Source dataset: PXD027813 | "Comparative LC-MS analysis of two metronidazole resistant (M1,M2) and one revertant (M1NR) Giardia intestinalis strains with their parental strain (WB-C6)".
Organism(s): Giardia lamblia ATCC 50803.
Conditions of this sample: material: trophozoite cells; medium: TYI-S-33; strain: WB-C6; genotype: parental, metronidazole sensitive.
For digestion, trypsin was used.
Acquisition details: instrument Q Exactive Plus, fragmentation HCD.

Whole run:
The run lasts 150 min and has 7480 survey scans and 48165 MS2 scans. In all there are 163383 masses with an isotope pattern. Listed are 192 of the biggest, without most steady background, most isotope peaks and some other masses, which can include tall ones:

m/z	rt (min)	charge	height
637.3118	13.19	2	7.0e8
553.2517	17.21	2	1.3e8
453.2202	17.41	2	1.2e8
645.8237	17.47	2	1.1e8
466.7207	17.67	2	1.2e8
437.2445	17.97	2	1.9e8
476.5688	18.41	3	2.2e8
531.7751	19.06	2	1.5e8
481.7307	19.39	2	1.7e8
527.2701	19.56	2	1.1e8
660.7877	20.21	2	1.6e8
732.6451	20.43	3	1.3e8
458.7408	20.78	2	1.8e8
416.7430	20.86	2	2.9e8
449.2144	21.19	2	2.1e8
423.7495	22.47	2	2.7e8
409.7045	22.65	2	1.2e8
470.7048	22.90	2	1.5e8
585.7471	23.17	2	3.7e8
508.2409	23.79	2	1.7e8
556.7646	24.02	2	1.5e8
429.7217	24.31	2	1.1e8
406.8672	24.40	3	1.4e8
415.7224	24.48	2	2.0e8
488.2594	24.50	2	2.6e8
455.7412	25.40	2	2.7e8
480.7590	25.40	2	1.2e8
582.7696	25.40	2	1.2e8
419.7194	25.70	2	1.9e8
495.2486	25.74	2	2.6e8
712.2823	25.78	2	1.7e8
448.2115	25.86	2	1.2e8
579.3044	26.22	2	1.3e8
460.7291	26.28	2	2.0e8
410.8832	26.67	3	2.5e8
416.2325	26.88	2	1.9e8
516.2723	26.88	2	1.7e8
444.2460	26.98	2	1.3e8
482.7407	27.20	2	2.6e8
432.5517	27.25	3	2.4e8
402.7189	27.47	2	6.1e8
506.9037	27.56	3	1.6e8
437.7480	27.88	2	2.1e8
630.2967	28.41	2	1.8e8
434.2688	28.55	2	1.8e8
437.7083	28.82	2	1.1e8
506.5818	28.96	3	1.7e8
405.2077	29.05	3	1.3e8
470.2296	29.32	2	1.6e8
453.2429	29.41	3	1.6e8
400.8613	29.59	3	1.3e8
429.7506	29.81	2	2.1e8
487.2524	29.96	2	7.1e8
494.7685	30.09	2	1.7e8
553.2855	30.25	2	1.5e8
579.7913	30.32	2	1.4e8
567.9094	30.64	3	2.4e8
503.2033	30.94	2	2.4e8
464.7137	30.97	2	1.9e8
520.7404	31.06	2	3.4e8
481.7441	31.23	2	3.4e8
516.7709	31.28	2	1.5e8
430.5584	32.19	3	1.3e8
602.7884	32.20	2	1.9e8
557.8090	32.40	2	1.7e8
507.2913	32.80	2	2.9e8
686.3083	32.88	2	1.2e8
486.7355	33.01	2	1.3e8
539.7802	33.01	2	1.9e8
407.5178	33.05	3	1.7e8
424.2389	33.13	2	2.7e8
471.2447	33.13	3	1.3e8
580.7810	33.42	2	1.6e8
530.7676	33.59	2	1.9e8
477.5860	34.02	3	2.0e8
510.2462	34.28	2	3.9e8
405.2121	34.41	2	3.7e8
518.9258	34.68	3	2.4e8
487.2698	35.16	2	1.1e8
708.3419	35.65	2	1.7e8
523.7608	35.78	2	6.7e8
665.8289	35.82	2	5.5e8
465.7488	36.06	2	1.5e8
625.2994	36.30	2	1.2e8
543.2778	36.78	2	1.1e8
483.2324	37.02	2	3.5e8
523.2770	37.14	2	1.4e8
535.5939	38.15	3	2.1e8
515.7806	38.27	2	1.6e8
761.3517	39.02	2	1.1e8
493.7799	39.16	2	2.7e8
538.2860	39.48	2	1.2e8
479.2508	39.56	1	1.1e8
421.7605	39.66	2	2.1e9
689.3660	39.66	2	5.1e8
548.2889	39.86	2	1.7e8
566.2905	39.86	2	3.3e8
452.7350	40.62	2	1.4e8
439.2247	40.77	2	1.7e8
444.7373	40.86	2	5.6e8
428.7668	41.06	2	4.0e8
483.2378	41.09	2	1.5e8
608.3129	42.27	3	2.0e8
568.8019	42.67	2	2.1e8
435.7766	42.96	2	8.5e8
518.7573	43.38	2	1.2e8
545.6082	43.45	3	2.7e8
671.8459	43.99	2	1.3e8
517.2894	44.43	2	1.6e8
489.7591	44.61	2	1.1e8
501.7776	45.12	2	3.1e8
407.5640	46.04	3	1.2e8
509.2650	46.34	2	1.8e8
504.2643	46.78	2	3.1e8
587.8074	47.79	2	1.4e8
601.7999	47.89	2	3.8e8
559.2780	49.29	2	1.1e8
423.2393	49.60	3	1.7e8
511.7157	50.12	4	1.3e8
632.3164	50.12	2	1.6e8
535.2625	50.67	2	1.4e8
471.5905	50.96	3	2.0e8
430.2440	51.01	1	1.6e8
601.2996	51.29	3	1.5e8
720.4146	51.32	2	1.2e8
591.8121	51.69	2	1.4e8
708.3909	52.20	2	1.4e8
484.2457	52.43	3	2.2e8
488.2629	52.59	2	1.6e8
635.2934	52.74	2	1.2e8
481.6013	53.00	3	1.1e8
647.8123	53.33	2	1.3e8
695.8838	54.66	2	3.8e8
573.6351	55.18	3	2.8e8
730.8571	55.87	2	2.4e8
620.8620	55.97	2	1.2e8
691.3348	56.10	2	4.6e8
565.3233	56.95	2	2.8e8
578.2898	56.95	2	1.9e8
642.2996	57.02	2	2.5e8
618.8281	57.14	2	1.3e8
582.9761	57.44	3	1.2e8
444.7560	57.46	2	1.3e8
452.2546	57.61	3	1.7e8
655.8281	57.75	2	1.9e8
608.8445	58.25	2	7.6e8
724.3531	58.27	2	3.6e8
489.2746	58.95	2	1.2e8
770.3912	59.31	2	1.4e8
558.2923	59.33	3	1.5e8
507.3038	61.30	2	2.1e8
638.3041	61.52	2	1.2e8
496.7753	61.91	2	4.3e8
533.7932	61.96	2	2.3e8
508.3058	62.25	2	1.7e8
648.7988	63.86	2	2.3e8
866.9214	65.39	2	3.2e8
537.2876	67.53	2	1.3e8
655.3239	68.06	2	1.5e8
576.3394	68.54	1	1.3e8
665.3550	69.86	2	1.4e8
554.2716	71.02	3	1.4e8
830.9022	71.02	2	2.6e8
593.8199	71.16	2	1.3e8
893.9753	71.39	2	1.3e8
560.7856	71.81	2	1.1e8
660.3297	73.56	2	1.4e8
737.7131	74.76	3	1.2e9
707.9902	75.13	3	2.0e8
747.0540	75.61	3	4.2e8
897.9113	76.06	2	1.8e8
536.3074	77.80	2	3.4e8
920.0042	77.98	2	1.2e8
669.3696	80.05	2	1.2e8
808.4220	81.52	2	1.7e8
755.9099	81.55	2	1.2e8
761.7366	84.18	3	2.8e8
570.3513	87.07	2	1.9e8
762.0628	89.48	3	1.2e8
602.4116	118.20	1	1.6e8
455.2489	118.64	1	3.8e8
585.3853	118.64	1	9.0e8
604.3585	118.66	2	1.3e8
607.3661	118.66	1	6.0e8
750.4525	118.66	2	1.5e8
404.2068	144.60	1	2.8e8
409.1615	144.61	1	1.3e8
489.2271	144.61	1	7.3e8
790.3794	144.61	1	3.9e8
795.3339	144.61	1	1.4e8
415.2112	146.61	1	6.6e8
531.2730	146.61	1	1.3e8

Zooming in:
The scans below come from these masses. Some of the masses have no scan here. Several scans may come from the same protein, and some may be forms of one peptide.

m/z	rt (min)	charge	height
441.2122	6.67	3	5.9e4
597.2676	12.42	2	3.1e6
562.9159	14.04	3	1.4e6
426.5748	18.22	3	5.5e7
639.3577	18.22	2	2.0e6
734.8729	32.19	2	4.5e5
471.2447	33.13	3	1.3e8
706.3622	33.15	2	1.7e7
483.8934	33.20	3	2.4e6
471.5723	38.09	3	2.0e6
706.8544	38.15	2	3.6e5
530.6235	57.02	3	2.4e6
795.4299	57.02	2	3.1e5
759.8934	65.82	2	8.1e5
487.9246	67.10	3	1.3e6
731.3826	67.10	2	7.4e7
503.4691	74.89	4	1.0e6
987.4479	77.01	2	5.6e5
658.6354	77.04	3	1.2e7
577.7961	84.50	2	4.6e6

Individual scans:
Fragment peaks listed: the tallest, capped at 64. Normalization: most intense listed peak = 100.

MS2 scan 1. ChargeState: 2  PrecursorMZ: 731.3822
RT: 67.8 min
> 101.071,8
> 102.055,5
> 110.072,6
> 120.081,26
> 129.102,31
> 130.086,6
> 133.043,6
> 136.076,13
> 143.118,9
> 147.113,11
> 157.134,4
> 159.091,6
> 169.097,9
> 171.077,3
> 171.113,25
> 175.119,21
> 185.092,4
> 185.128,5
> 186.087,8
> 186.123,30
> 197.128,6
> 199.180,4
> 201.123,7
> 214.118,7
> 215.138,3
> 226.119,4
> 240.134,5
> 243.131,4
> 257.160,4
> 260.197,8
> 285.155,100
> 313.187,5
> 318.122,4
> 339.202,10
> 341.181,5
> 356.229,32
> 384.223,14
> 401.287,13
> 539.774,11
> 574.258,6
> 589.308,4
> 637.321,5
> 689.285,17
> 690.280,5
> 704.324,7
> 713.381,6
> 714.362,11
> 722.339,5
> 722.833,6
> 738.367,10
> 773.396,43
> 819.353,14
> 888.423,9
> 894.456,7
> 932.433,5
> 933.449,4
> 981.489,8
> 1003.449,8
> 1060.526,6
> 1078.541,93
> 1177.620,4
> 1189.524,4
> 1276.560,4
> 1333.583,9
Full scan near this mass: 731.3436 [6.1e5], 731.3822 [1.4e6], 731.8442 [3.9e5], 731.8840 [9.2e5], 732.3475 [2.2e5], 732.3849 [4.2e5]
Call: VANVPSGVTFDDIK [0.99]
Source protein: Uncharacterized protein (GL50803_0021628, A8BHN6)
Interpreted peaks:
F immonium 120.081
y1-H2O 129.102
y1-NH3 130.086
a2 143.118
y1 147.113
b2 171.113
internal PS 185.092
internal AN 186.087
internal NV-CO 186.123
internal VP 197.128
internal VT 201.123
internal NV 214.118
a3 257.160
y2 260.197
b3 285.155
internal VPSG 341.181
a4 356.229
b4 384.223
y10++ 539.774
y11++ 589.308
y5 637.321
y6 738.367
y8 894.456
y9 981.489
y10-H2O 1060.526
y10 1078.541
y11 1177.620

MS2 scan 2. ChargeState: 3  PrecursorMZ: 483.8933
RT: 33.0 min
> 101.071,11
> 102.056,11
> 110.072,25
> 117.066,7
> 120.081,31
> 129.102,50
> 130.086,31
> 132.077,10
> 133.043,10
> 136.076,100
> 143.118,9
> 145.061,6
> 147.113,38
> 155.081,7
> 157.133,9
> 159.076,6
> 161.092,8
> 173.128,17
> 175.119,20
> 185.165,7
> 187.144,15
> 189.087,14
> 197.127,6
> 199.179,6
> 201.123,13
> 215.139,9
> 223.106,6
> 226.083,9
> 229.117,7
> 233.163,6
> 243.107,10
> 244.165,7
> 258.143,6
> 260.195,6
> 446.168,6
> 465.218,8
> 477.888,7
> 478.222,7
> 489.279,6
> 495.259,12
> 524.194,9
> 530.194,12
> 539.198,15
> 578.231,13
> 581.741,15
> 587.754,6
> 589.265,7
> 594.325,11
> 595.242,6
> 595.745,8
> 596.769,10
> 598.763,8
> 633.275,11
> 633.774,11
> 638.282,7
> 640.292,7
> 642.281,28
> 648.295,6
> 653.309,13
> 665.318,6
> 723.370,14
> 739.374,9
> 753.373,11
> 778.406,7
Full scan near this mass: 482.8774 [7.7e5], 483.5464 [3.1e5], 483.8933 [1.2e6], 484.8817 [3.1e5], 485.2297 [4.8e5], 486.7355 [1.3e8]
Call: GSLNENEHASILK with a calcium ion in place of two protons (+37.947 Da); the site is not settled [0.40]; anything else [0.60]
Source protein: Uncharacterized protein (GL50803_0021628, A8BHN6), if the peptide is right
Interpreted peaks:
E immonium 102.056
H immonium 110.072
a2 117.066
y1-H2O 129.102
y1-NH3 130.086
b2 145.061
y1 147.113
y3++ 187.144
b3 258.143
y2 260.195
precursor-H2O+++ 477.888
precursor-NH3+++ 478.222
b10-H2O++ 530.194
b10++ 539.198
y10-H2O++ 587.754
b11++ 595.745
y10++ 596.769
y11++ 653.309

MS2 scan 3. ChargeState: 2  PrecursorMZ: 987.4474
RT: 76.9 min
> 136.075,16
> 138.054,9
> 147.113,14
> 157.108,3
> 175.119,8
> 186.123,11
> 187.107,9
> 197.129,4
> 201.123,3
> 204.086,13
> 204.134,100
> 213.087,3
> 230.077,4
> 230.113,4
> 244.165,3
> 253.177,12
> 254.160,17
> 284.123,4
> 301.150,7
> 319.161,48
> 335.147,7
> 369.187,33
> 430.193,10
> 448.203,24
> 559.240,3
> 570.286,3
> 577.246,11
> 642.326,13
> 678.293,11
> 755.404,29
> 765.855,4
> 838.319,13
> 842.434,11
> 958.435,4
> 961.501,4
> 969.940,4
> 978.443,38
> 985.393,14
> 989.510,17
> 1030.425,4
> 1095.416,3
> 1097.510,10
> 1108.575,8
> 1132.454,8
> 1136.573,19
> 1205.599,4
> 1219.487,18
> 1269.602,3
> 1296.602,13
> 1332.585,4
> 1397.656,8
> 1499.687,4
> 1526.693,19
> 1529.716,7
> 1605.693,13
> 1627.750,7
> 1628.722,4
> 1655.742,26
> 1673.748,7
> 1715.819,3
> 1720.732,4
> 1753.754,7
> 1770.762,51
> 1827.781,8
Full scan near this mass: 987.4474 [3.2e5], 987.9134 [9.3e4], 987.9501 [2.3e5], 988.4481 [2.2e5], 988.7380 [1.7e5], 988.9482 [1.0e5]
Call: RPDSSVISFFC[Carbamidomethyl]TEEN[Deamidated]GK [0.99]
Source protein: Uncharacterized protein (GL50803_0021628, A8BHN6)
Interpreted peaks:
y1 147.113
y2-H2O 186.123
y2-NH3 187.107
internal IS 201.123
y2 204.134
internal PD 213.087
b2 254.160
y3-H2O 301.150
y3 319.161
b3 369.187
y4-H2O 430.193
y4 448.203
y5-H2O 559.240
y5 577.246
b6 642.326
y6 678.293
b7 755.404
y7 838.319
b8 842.434
precursor-H2O++ 978.443
y8 985.393
b9 989.510
a10 1108.575
y9 1132.454
b10 1136.573
y10 1219.487
b11 1296.602
y11 1332.585
b12 1397.656
b13 1526.693
y14 1605.693
a14 1627.750
b14 1655.742
y15 1720.732
b15 1770.762
b16 1827.781

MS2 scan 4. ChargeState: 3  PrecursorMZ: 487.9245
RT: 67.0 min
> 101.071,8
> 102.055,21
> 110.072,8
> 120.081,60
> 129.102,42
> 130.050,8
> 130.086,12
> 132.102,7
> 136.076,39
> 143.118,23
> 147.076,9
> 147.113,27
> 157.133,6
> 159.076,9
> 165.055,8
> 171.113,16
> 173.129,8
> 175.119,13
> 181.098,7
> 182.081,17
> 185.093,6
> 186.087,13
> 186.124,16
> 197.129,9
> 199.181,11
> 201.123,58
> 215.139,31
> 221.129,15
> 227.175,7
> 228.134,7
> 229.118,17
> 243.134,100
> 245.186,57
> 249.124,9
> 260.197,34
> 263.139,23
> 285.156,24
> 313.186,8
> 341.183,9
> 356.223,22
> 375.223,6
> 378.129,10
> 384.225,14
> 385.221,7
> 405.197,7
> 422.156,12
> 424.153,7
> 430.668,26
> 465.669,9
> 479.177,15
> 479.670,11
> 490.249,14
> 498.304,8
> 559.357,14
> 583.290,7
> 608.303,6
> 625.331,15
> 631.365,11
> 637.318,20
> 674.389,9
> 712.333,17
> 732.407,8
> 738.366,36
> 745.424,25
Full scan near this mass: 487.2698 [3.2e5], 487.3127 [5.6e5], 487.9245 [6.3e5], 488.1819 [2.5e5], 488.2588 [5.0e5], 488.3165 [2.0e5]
The same neutral mass as scan 1, in a different charge state. Recurring here: that scan's b2, b3, b4, y1, y2, y5 and y6.
Call: VANVPSGVTFDDIK [0.99]
Source protein: Uncharacterized protein (GL50803_0021628, A8BHN6)
Interpreted peaks:
F immonium 120.081
y1-H2O 129.102
y1-NH3 130.086
a2 143.118
y1 147.113
b2 171.113
y2 260.197
b3 285.156
internal VPSG 341.183
y3 375.223
internal FDD 378.129
b4 384.225
internal TFDD 479.177
y4 490.249
b7-NH3 608.303
b7 625.331
y5 637.318
y6 738.366

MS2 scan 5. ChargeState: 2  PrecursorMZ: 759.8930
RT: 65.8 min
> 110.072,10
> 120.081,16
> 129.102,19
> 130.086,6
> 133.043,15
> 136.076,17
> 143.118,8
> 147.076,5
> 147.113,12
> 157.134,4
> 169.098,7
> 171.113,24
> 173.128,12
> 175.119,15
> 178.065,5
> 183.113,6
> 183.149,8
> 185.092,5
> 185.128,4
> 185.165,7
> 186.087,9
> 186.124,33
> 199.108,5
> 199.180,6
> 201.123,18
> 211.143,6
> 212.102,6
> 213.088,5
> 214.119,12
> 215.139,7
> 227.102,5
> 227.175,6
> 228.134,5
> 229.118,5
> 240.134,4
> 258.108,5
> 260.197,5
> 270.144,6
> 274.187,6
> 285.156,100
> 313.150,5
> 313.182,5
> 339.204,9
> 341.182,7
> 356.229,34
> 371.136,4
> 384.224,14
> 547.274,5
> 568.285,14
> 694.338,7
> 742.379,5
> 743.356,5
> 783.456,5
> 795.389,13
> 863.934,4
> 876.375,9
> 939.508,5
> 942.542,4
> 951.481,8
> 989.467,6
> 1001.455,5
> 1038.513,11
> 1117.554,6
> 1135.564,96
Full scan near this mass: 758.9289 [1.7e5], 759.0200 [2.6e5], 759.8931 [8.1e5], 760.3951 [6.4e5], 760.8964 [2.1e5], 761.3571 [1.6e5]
Call: VANVPSGVTFD[Carbamidomethyl]DIK [0.35]; VANVPSGVTFDD[Carbamidomethyl]IK [0.35]; anything else [0.30]
Source protein: Uncharacterized protein (GL50803_0021628, A8BHN6), if the peptide is right
Interpreted peaks, taking the likeliest candidate:
F immonium 120.081
y1-H2O 129.102
y1-NH3 130.086
a2 143.118
y1 147.113
b2 171.113
internal VT-CO 173.128
internal VT-H2O 183.113
internal PS 185.092
internal AN 186.087
internal NV-CO 186.124
internal VT 201.123
internal NV 214.119
internal DI 229.118
y2 260.197
b3 285.156
internal VPSG 341.182
a4 356.229
b4 384.224
y4 547.274
y10++ 568.285
y5 694.338
y6 795.389
y8 951.481
y9 1038.513
y10-H2O 1117.554
y10 1135.564

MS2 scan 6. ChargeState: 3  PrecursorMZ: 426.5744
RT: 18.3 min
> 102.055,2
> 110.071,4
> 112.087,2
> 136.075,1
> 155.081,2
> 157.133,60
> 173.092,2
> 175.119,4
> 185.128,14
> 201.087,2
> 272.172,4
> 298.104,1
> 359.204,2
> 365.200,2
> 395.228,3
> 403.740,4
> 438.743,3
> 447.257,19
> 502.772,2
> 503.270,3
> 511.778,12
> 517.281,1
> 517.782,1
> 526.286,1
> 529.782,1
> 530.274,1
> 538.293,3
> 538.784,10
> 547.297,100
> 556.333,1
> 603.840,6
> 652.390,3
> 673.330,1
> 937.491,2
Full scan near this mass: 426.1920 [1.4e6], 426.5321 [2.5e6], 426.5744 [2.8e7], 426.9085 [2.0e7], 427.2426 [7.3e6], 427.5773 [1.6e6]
Call: AIAESHLQRPR [0.99]
Source protein: Uncharacterized protein (GL50803_0021628, A8BHN6)
Interpreted peaks:
E immonium 102.055
H immonium 110.071
R-NH3 immonium 112.087
a2 157.133
internal AE-CO 173.092
y1 175.119
b2 185.128
internal AE 201.087
y2 272.172
y9+++ 365.200
y6-NH3++ 395.228
y6++ 403.740
y7-NH3++ 438.743
y7++ 447.257
y8-H2O++ 502.772
y8-NH3++ 503.270
y8++ 511.778
y9-H2O++ 538.293
y9-NH3++ 538.784
y9++ 547.297
y4 556.333
y10++ 603.840
y5-NH3 652.390

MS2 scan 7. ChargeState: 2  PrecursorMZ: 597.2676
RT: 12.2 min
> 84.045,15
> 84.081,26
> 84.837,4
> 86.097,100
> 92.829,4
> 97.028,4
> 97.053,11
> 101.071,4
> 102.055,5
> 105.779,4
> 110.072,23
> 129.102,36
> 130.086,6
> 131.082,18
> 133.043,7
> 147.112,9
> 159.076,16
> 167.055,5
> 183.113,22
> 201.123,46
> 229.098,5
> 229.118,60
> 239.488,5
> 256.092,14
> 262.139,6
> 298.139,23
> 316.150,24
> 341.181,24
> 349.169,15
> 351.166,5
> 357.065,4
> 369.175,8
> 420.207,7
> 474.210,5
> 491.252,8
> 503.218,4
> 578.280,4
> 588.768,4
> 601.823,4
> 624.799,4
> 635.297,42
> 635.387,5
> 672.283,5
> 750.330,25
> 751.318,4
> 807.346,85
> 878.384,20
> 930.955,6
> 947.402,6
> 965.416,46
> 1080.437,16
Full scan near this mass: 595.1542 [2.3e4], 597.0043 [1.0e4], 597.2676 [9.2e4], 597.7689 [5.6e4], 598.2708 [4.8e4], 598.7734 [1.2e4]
Call: LDSAGDGSAASDK [0.99]
Source protein: Uncharacterized protein (GL50803_0021628, A8BHN6)
Interpreted peaks:
K-NH3 immonium 84.081
L/I immonium 86.097
y1-H2O 129.102
y1-NH3 130.086
internal SA-CO 131.082
y1 147.112
internal SA 159.076
a2 201.123
b2 229.118
y2 262.139
b3-H2O 298.139
b3 316.150
y3 349.169
b4-H2O 369.175
y4 420.207
y11-H2O++ 474.210
y5 491.252
y6 578.280
y7 635.297
y8 750.330
y9 807.346
y10 878.384
y11-H2O 947.402
y11 965.416
y12 1080.437

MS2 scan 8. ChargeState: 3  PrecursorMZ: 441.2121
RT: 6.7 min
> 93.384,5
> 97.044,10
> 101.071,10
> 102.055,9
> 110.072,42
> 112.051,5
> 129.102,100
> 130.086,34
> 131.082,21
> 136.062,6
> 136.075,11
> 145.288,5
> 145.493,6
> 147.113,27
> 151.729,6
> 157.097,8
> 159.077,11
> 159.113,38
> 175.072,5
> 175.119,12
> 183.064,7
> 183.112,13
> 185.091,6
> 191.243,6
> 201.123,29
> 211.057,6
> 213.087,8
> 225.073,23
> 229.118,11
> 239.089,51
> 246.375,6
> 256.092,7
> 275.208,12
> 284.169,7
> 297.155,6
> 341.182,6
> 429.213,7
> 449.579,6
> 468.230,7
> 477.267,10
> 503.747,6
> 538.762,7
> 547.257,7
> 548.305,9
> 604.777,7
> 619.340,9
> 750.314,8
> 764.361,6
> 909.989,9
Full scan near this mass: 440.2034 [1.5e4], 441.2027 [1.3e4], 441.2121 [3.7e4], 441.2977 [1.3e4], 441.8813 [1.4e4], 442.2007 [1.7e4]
Against scan 7, the neutral mass is about 128.09 Da heavier. Shared peaks include scan 7's b2 and y1. Moved by the same mass: scan 7's y3 to 477.267 (y4 here), y4 to 548.305 (y5 here), y5 to 619.340 (y6 here).
Call: LDSAGDGSAASDKK [0.99]
Source protein: Uncharacterized protein (GL50803_0021628, A8BHN6)
Interpreted peaks:
y1-H2O 129.102
y1-NH3 130.086
y1 147.113
a2 201.123
b2 229.118
y2 275.208
y10++ 468.230
y4 477.267
y11++ 503.747
y12++ 547.257
y5 548.305
y13++ 604.777
y6 619.340

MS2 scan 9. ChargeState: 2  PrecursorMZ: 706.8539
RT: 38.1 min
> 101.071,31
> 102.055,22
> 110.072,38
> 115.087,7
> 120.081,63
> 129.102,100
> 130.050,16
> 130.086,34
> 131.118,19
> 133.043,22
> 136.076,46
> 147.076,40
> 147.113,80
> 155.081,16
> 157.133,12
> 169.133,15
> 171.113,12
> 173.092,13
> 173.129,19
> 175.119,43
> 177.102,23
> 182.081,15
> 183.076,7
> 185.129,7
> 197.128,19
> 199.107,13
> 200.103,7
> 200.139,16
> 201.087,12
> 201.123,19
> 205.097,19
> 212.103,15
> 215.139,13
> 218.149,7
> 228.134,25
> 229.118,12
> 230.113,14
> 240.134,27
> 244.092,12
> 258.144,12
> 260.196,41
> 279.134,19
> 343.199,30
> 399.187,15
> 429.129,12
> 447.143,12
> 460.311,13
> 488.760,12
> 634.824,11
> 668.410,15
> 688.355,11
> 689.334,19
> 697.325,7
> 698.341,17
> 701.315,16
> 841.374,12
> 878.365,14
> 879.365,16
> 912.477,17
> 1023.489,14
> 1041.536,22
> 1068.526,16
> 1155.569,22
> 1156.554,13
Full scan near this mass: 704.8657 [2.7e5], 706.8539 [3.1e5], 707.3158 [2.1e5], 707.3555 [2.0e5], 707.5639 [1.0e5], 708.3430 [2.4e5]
Call: GSLNEN[Deamidated]EHASILK [0.95]
Source protein: Uncharacterized protein (GL50803_0021628, A8BHN6)
Interpreted peaks:
E immonium 102.055
H immonium 110.072
y1-H2O 129.102
y1-NH3 130.086
y1 147.113
b3-H2O 240.134
b3 258.144
y2 260.196
y4 460.311
y11++ 634.824
y6 668.410
precursor-NH3++ 698.341
y8 912.477
y9 1041.536
y10 1155.569

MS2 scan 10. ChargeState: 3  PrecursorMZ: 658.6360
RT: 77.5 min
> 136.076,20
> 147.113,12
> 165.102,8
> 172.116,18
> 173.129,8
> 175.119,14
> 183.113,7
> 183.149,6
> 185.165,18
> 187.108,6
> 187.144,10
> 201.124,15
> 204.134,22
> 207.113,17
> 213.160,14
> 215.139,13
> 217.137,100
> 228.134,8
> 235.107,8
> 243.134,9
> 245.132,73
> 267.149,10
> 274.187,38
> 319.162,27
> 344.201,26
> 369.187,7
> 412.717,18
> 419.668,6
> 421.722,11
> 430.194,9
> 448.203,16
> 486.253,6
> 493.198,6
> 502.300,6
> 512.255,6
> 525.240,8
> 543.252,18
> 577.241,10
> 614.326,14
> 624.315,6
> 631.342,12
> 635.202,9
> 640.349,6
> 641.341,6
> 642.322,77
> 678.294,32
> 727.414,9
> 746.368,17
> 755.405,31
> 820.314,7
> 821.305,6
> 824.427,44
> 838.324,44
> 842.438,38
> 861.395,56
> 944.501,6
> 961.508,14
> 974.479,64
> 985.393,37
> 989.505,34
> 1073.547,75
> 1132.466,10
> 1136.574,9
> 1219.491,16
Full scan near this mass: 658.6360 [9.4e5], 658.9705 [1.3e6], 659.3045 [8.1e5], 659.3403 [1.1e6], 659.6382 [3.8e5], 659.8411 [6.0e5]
The same neutral mass as scan 3, at another charge. Shared peaks include that scan's y3, y4, y5, y6, y7, y8, y9 and y10.
Call: RPDSSVISFFC[Carbamidomethyl]TEEN[Deamidated]GK [0.99]
Source protein: Uncharacterized protein (GL50803_0021628, A8BHN6)
Interpreted peaks:
y1 147.113
internal IS-CO 173.129
internal IS-H2O 183.113
internal VI-CO 185.165
y2-NH3 187.108
internal IS 201.124
y2 204.134
internal SF-CO 207.113
internal VI 213.160
internal SF 235.107
y3 319.162
b3 369.187
b8-H2O++ 412.717
y7++ 419.668
b8++ 421.722
y4-H2O 430.194
y4 448.203
b9-H2O++ 486.253
y8++ 493.198
b5-H2O 525.240
b5 543.252
y5 577.241
a6 614.326
b6-H2O 624.315
b6 642.322
y6 678.294
a7 727.414
b7 755.405
y7-H2O 820.314
y7-NH3 821.305
b8-H2O 824.427
y7 838.324
b8 842.438
a9 961.508
y8 985.393
b9 989.505
y9 1132.466
b10 1136.574
y10 1219.491

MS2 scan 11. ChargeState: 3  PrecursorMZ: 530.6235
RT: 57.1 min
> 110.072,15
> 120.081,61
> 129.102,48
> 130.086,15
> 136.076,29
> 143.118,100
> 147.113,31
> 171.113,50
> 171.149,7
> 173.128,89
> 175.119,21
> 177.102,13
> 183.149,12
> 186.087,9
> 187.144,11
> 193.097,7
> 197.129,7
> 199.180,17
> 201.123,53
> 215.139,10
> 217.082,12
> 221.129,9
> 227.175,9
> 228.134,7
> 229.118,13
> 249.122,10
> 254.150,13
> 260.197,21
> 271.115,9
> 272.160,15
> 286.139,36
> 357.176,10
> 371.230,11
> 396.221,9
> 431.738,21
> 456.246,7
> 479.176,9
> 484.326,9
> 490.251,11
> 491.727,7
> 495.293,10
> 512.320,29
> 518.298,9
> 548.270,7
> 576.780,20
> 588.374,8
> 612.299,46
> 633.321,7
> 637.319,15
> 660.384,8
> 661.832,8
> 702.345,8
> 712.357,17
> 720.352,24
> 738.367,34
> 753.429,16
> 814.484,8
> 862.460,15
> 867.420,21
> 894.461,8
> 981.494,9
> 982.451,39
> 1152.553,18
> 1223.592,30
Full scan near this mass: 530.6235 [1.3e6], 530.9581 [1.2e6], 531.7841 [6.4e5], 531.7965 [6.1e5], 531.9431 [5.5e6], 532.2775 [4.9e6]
Against scan 4, this peptide measures about 128.10 Da heavier. Shared peaks include that scan's y1, y2, y4, y5 and y6. Shifted by that mass: scan 4's b4 to 512.320 (b5 here), b7 to 753.429 (b8 here).
Call: KVANVPSGVTFDDIK [0.99]
Source protein: Uncharacterized protein (GL50803_0021628, A8BHN6)
Interpreted peaks:
F immonium 120.081
y1-H2O 129.102
y1-NH3 130.086
y1 147.113
y2 260.197
b4-NH3 396.221
internal TFDD 479.176
a5 484.326
y4 490.251
b5-NH3 495.293
b5 512.320
y5 637.319
y6-H2O 720.352
y6 738.367
b8 753.429
y8 894.461
y9 981.494

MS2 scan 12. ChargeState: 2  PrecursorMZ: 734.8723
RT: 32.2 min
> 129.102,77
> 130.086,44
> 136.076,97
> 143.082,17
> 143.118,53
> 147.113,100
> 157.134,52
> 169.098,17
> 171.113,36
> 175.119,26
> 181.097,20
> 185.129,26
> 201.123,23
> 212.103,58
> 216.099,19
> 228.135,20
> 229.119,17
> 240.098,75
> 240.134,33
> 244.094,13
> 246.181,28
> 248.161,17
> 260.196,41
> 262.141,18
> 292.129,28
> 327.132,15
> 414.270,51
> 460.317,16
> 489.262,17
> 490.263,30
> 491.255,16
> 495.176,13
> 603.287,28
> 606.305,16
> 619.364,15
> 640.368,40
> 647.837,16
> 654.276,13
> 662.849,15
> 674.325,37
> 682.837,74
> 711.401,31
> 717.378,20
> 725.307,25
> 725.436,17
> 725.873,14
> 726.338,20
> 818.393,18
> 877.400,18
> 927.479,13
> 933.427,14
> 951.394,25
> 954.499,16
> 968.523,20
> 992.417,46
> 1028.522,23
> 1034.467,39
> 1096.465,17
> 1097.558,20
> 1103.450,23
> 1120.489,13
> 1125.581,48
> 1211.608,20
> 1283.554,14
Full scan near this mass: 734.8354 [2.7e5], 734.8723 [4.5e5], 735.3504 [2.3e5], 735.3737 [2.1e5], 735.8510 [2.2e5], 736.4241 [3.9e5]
Against scan 9, this peptide measures about 56.04 Da heavier. Shared peaks include that scan's y1, y2 and y4. Moved by the same mass, divided by the ion's charge: scan 9's y8 to 968.523, y9 to 1097.558, y10 to 1211.608, y11++ to 662.849.
Call: GSLNENEH[Carbamidomethyl]ASILK [0.70]; anything else [0.30]
Source protein: Uncharacterized protein (GL50803_0021628, A8BHN6), if the peptide is right
Interpreted peaks:
y1-H2O 129.102
y1-NH3 130.086
y1 147.113
b3-H2O 240.134
y2 260.196
y4 460.317
y10++ 606.305
y11++ 662.849
y6 725.436
precursor-H2O++ 725.873
y8 968.523
b9-NH3 992.417
b10 1096.465
y9 1097.558
y10 1211.608

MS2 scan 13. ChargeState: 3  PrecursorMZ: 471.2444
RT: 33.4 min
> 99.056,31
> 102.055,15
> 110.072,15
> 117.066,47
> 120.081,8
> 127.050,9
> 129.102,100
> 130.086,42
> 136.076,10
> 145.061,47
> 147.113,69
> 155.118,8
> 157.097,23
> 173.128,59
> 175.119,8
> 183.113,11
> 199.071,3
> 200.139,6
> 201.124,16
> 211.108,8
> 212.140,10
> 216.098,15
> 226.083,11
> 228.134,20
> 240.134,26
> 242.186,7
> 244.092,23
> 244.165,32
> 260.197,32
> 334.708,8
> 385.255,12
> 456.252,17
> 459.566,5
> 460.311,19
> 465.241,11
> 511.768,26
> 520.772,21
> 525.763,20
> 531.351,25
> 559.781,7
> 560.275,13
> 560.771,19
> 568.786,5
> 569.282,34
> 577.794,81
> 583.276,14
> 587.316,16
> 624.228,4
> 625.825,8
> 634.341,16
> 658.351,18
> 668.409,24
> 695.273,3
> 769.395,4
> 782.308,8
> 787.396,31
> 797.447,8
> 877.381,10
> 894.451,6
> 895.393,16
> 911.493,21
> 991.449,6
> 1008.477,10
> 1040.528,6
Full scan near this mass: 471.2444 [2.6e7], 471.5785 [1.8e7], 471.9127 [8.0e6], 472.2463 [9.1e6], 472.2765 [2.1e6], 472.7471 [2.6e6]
Against scan 9, this peptide measures about 0.98 Da lighter. Recurring here: that scan's y1, y2, y4 and y6. Moved by the same mass, divided by the ion's charge: that scan's y8 to 911.493, y11++ to 634.341.
Call: GSLNENEHASILK [0.99]
Source protein: Uncharacterized protein (GL50803_0021628, A8BHN6)
Interpreted peaks:
E immonium 102.055
H immonium 110.072
a2 117.066
b2-H2O 127.050
y1-H2O 129.102
y1-NH3 130.086
b2 145.061
y1 147.113
internal SL-CO 173.128
internal SL-H2O 183.113
internal LN-CO 200.139
internal SL 201.124
internal NE-CO 216.098
internal NE-H2O 226.083
internal LN 228.134
b3-H2O 240.134
y2-H2O 242.186
internal NE 244.092
y2 260.197
y6++ 334.708
y8++ 456.252
y4 460.311
precursor-H2O+++ 465.241
y9-H2O++ 511.768
y9++ 520.772
y5 531.351
y10-H2O++ 568.786
y10-NH3++ 569.282
y10++ 577.794
y11-NH3++ 625.825
y11++ 634.341
y6 668.409
y7 797.447
y8 911.493
y9 1040.528

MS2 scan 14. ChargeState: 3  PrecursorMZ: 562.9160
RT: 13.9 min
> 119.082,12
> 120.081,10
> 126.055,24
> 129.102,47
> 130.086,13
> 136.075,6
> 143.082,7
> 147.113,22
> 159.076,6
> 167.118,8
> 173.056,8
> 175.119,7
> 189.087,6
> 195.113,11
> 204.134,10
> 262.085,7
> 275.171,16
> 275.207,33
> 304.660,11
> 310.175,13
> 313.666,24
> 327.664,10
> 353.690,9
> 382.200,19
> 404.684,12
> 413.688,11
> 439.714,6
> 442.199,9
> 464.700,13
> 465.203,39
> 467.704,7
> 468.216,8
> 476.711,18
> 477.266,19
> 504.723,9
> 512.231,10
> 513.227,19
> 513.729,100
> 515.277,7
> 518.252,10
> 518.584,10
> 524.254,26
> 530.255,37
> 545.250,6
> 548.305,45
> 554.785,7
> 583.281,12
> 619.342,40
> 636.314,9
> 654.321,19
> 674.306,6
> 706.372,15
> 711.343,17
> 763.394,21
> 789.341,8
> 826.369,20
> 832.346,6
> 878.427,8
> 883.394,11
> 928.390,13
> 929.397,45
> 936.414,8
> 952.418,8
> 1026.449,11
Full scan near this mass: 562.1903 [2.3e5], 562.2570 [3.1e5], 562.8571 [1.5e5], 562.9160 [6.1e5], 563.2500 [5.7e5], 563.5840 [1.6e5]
Against scan 8, the neutral mass is about 365.11 Da heavier. Recurring here: scan 8's y1, y2, y4, y5 and y6.
Call: ERLDS[Phospho]AGDGSAASDKK [0.85]; anything else [0.15]
Source protein: Uncharacterized protein (GL50803_0021628, A8BHN6)
Interpreted peaks:
y1-H2O 129.102
y1-NH3 130.086
y1 147.113
y2 275.207
y6++ 310.175
b6-H3PO4++ 327.664
y7++ 353.690
y8++ 382.200
b8-H3PO4++ 413.688
y9++ 439.714
b9-H3PO4++ 442.199
y4 477.266
precursor-H3PO4+++ 530.255
y5 548.305
b5-H3PO4 583.281
y6 619.342
b6-H3PO4 654.321
y7 706.372
b7-H3PO4 711.343
y8 763.394
b8-H3PO4 826.369
y9 878.427
b9-H3PO4 883.394

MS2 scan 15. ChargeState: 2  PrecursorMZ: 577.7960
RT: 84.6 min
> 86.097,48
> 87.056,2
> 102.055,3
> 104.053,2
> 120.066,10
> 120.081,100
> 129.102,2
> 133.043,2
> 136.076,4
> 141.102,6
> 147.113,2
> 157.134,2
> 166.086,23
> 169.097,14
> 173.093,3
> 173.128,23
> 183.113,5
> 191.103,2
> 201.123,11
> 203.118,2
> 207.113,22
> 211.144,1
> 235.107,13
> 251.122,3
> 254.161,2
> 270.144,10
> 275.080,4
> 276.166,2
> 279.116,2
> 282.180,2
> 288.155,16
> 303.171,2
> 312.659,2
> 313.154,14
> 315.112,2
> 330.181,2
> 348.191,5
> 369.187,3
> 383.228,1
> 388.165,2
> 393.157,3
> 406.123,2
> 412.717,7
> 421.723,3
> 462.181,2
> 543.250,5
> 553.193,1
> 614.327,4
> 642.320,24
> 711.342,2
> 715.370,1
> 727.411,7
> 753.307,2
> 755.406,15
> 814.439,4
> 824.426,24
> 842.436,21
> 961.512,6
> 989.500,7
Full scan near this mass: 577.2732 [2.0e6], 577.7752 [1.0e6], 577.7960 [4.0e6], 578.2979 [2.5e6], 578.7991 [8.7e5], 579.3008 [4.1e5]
Relative to scan 3, this peptide measures about 819.30 Da lighter. Recurring here: scan 3's b2, b3, b6, b7, b8 and b9. Moved by the same mass: that scan's y8 to 166.086 (y1 here), y9 to 313.154 (y2 here).
Call: RPDSSVISFF [0.99]
Source protein: Uncharacterized protein (GL50803_0021628, A8BHN6)
Interpreted peaks:
L/I immonium 86.097
F immonium 120.081
y1 166.086
internal IS-CO 173.128
internal IS-H2O 183.113
internal IS 201.123
internal SF-CO 207.113
internal SF 235.107
b2 254.161
b6-H2O++ 312.659
y2 313.154
internal ISF-H2O 330.181
internal ISF 348.191
b3 369.187
b8-H2O++ 412.717
b8++ 421.723
b5 543.250
a6 614.327
b6 642.320
a7 727.411
b7 755.406
a8 814.439
b8-H2O 824.426
b8 842.436
a9 961.512
b9 989.500

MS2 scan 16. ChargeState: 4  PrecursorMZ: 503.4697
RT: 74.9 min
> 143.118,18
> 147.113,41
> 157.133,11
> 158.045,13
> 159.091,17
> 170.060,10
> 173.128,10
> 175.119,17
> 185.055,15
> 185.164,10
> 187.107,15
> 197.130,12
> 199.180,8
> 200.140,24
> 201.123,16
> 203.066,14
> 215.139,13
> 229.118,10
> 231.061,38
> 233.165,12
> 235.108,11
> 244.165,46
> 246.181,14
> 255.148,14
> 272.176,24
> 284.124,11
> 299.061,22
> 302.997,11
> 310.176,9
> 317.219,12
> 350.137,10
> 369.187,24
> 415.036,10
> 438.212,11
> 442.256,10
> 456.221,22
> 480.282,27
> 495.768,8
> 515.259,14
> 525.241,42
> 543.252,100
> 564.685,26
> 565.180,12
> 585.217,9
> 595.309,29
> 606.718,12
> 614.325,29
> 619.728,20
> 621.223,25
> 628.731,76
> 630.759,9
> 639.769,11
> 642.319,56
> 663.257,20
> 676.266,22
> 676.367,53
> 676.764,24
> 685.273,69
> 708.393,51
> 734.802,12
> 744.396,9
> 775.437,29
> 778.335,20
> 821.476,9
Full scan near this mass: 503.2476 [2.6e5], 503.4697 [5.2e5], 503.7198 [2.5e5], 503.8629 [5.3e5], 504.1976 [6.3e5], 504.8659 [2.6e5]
Call: RPDSSVISFFC[Carbamidomethyl]TEENGK plus a calcium ion in place of two protons (+37.947 Da), site not determined [0.40]; anything else [0.60]
Source protein: Uncharacterized protein (GL50803_0021628, A8BHN6), if the peptide is right
Interpreted peaks:
y1 147.113
internal IS-CO 173.128
internal DS-H2O 185.055
y2-NH3 187.107
internal IS 201.123
internal DS 203.066
internal SF 235.108
b3 369.187
b4-H2O 438.212
b4 456.221
a5 515.259
b5-H2O 525.241
b5 543.252
y9++ 585.217
a6 614.325
y10-H2O++ 619.728
y10++ 628.731
b6 642.319
y11-H2O++ 676.266
y11-NH3++ 676.764
y11++ 685.273
y12++ 734.802

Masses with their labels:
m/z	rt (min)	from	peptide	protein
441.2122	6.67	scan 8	LDSAGDGSAASDKK	Uncharacterized protein (A8BHN6)
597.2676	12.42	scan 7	LDSAGDGSAASDK	Uncharacterized protein (A8BHN6)
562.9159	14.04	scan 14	ERLDS[Phospho]AGDGSAASDKK	Uncharacterized protein (A8BHN6)
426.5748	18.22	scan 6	AIAESHLQRPR	Uncharacterized protein (A8BHN6)
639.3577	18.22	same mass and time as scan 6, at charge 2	AIAESHLQRPR	Uncharacterized protein (A8BHN6)
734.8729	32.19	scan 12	GSLNENEH[Carbamidomethyl]ASILK (uncertain)	Uncharacterized protein (A8BHN6), if the peptide is right
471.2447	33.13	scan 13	GSLNENEHASILK	Uncharacterized protein (A8BHN6)
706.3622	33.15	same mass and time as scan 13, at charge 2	GSLNENEHASILK	Uncharacterized protein (A8BHN6)
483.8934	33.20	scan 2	GSLNENEHASILK with a calcium ion in place of two protons (+37.947 Da); the site is not settled (only a guess)	Uncharacterized protein (A8BHN6), if the peptide is right
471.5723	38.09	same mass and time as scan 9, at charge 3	GSLNEN[Deamidated]EHASILK	Uncharacterized protein (A8BHN6)
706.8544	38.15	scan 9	GSLNEN[Deamidated]EHASILK	Uncharacterized protein (A8BHN6)
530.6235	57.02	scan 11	KVANVPSGVTFDDIK	Uncharacterized protein (A8BHN6)
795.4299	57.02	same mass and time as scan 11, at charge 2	KVANVPSGVTFDDIK	Uncharacterized protein (A8BHN6)
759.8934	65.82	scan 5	VANVPSGVTFD[Carbamidomethyl]DIK (only a guess)	Uncharacterized protein (A8BHN6), if the peptide is right
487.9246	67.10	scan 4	VANVPSGVTFDDIK	Uncharacterized protein (A8BHN6)
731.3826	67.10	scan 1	VANVPSGVTFDDIK	Uncharacterized protein (A8BHN6)
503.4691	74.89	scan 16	RPDSSVISFFC[Carbamidomethyl]TEENGK plus a calcium ion in place of two protons (+37.947 Da), site not determined (only a guess)	Uncharacterized protein (A8BHN6), if the peptide is right
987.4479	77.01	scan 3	RPDSSVISFFC[Carbamidomethyl]TEEN[Deamidated]GK	Uncharacterized protein (A8BHN6)
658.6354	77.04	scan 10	RPDSSVISFFC[Carbamidomethyl]TEEN[Deamidated]GK	Uncharacterized protein (A8BHN6)
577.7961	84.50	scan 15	RPDSSVISFF	Uncharacterized protein (A8BHN6)

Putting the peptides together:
- Scans 1, 3, 4, 6, 7, 8, 9, 10, 11, 13, 14 and 15: 9 peptides of Uncharacterized protein (GL50803_0021628, A8BHN6). These scans cover residues 236-251 and 304-359 of its 383 residues. Scans 2, 5, 12 and 16 may belong here too.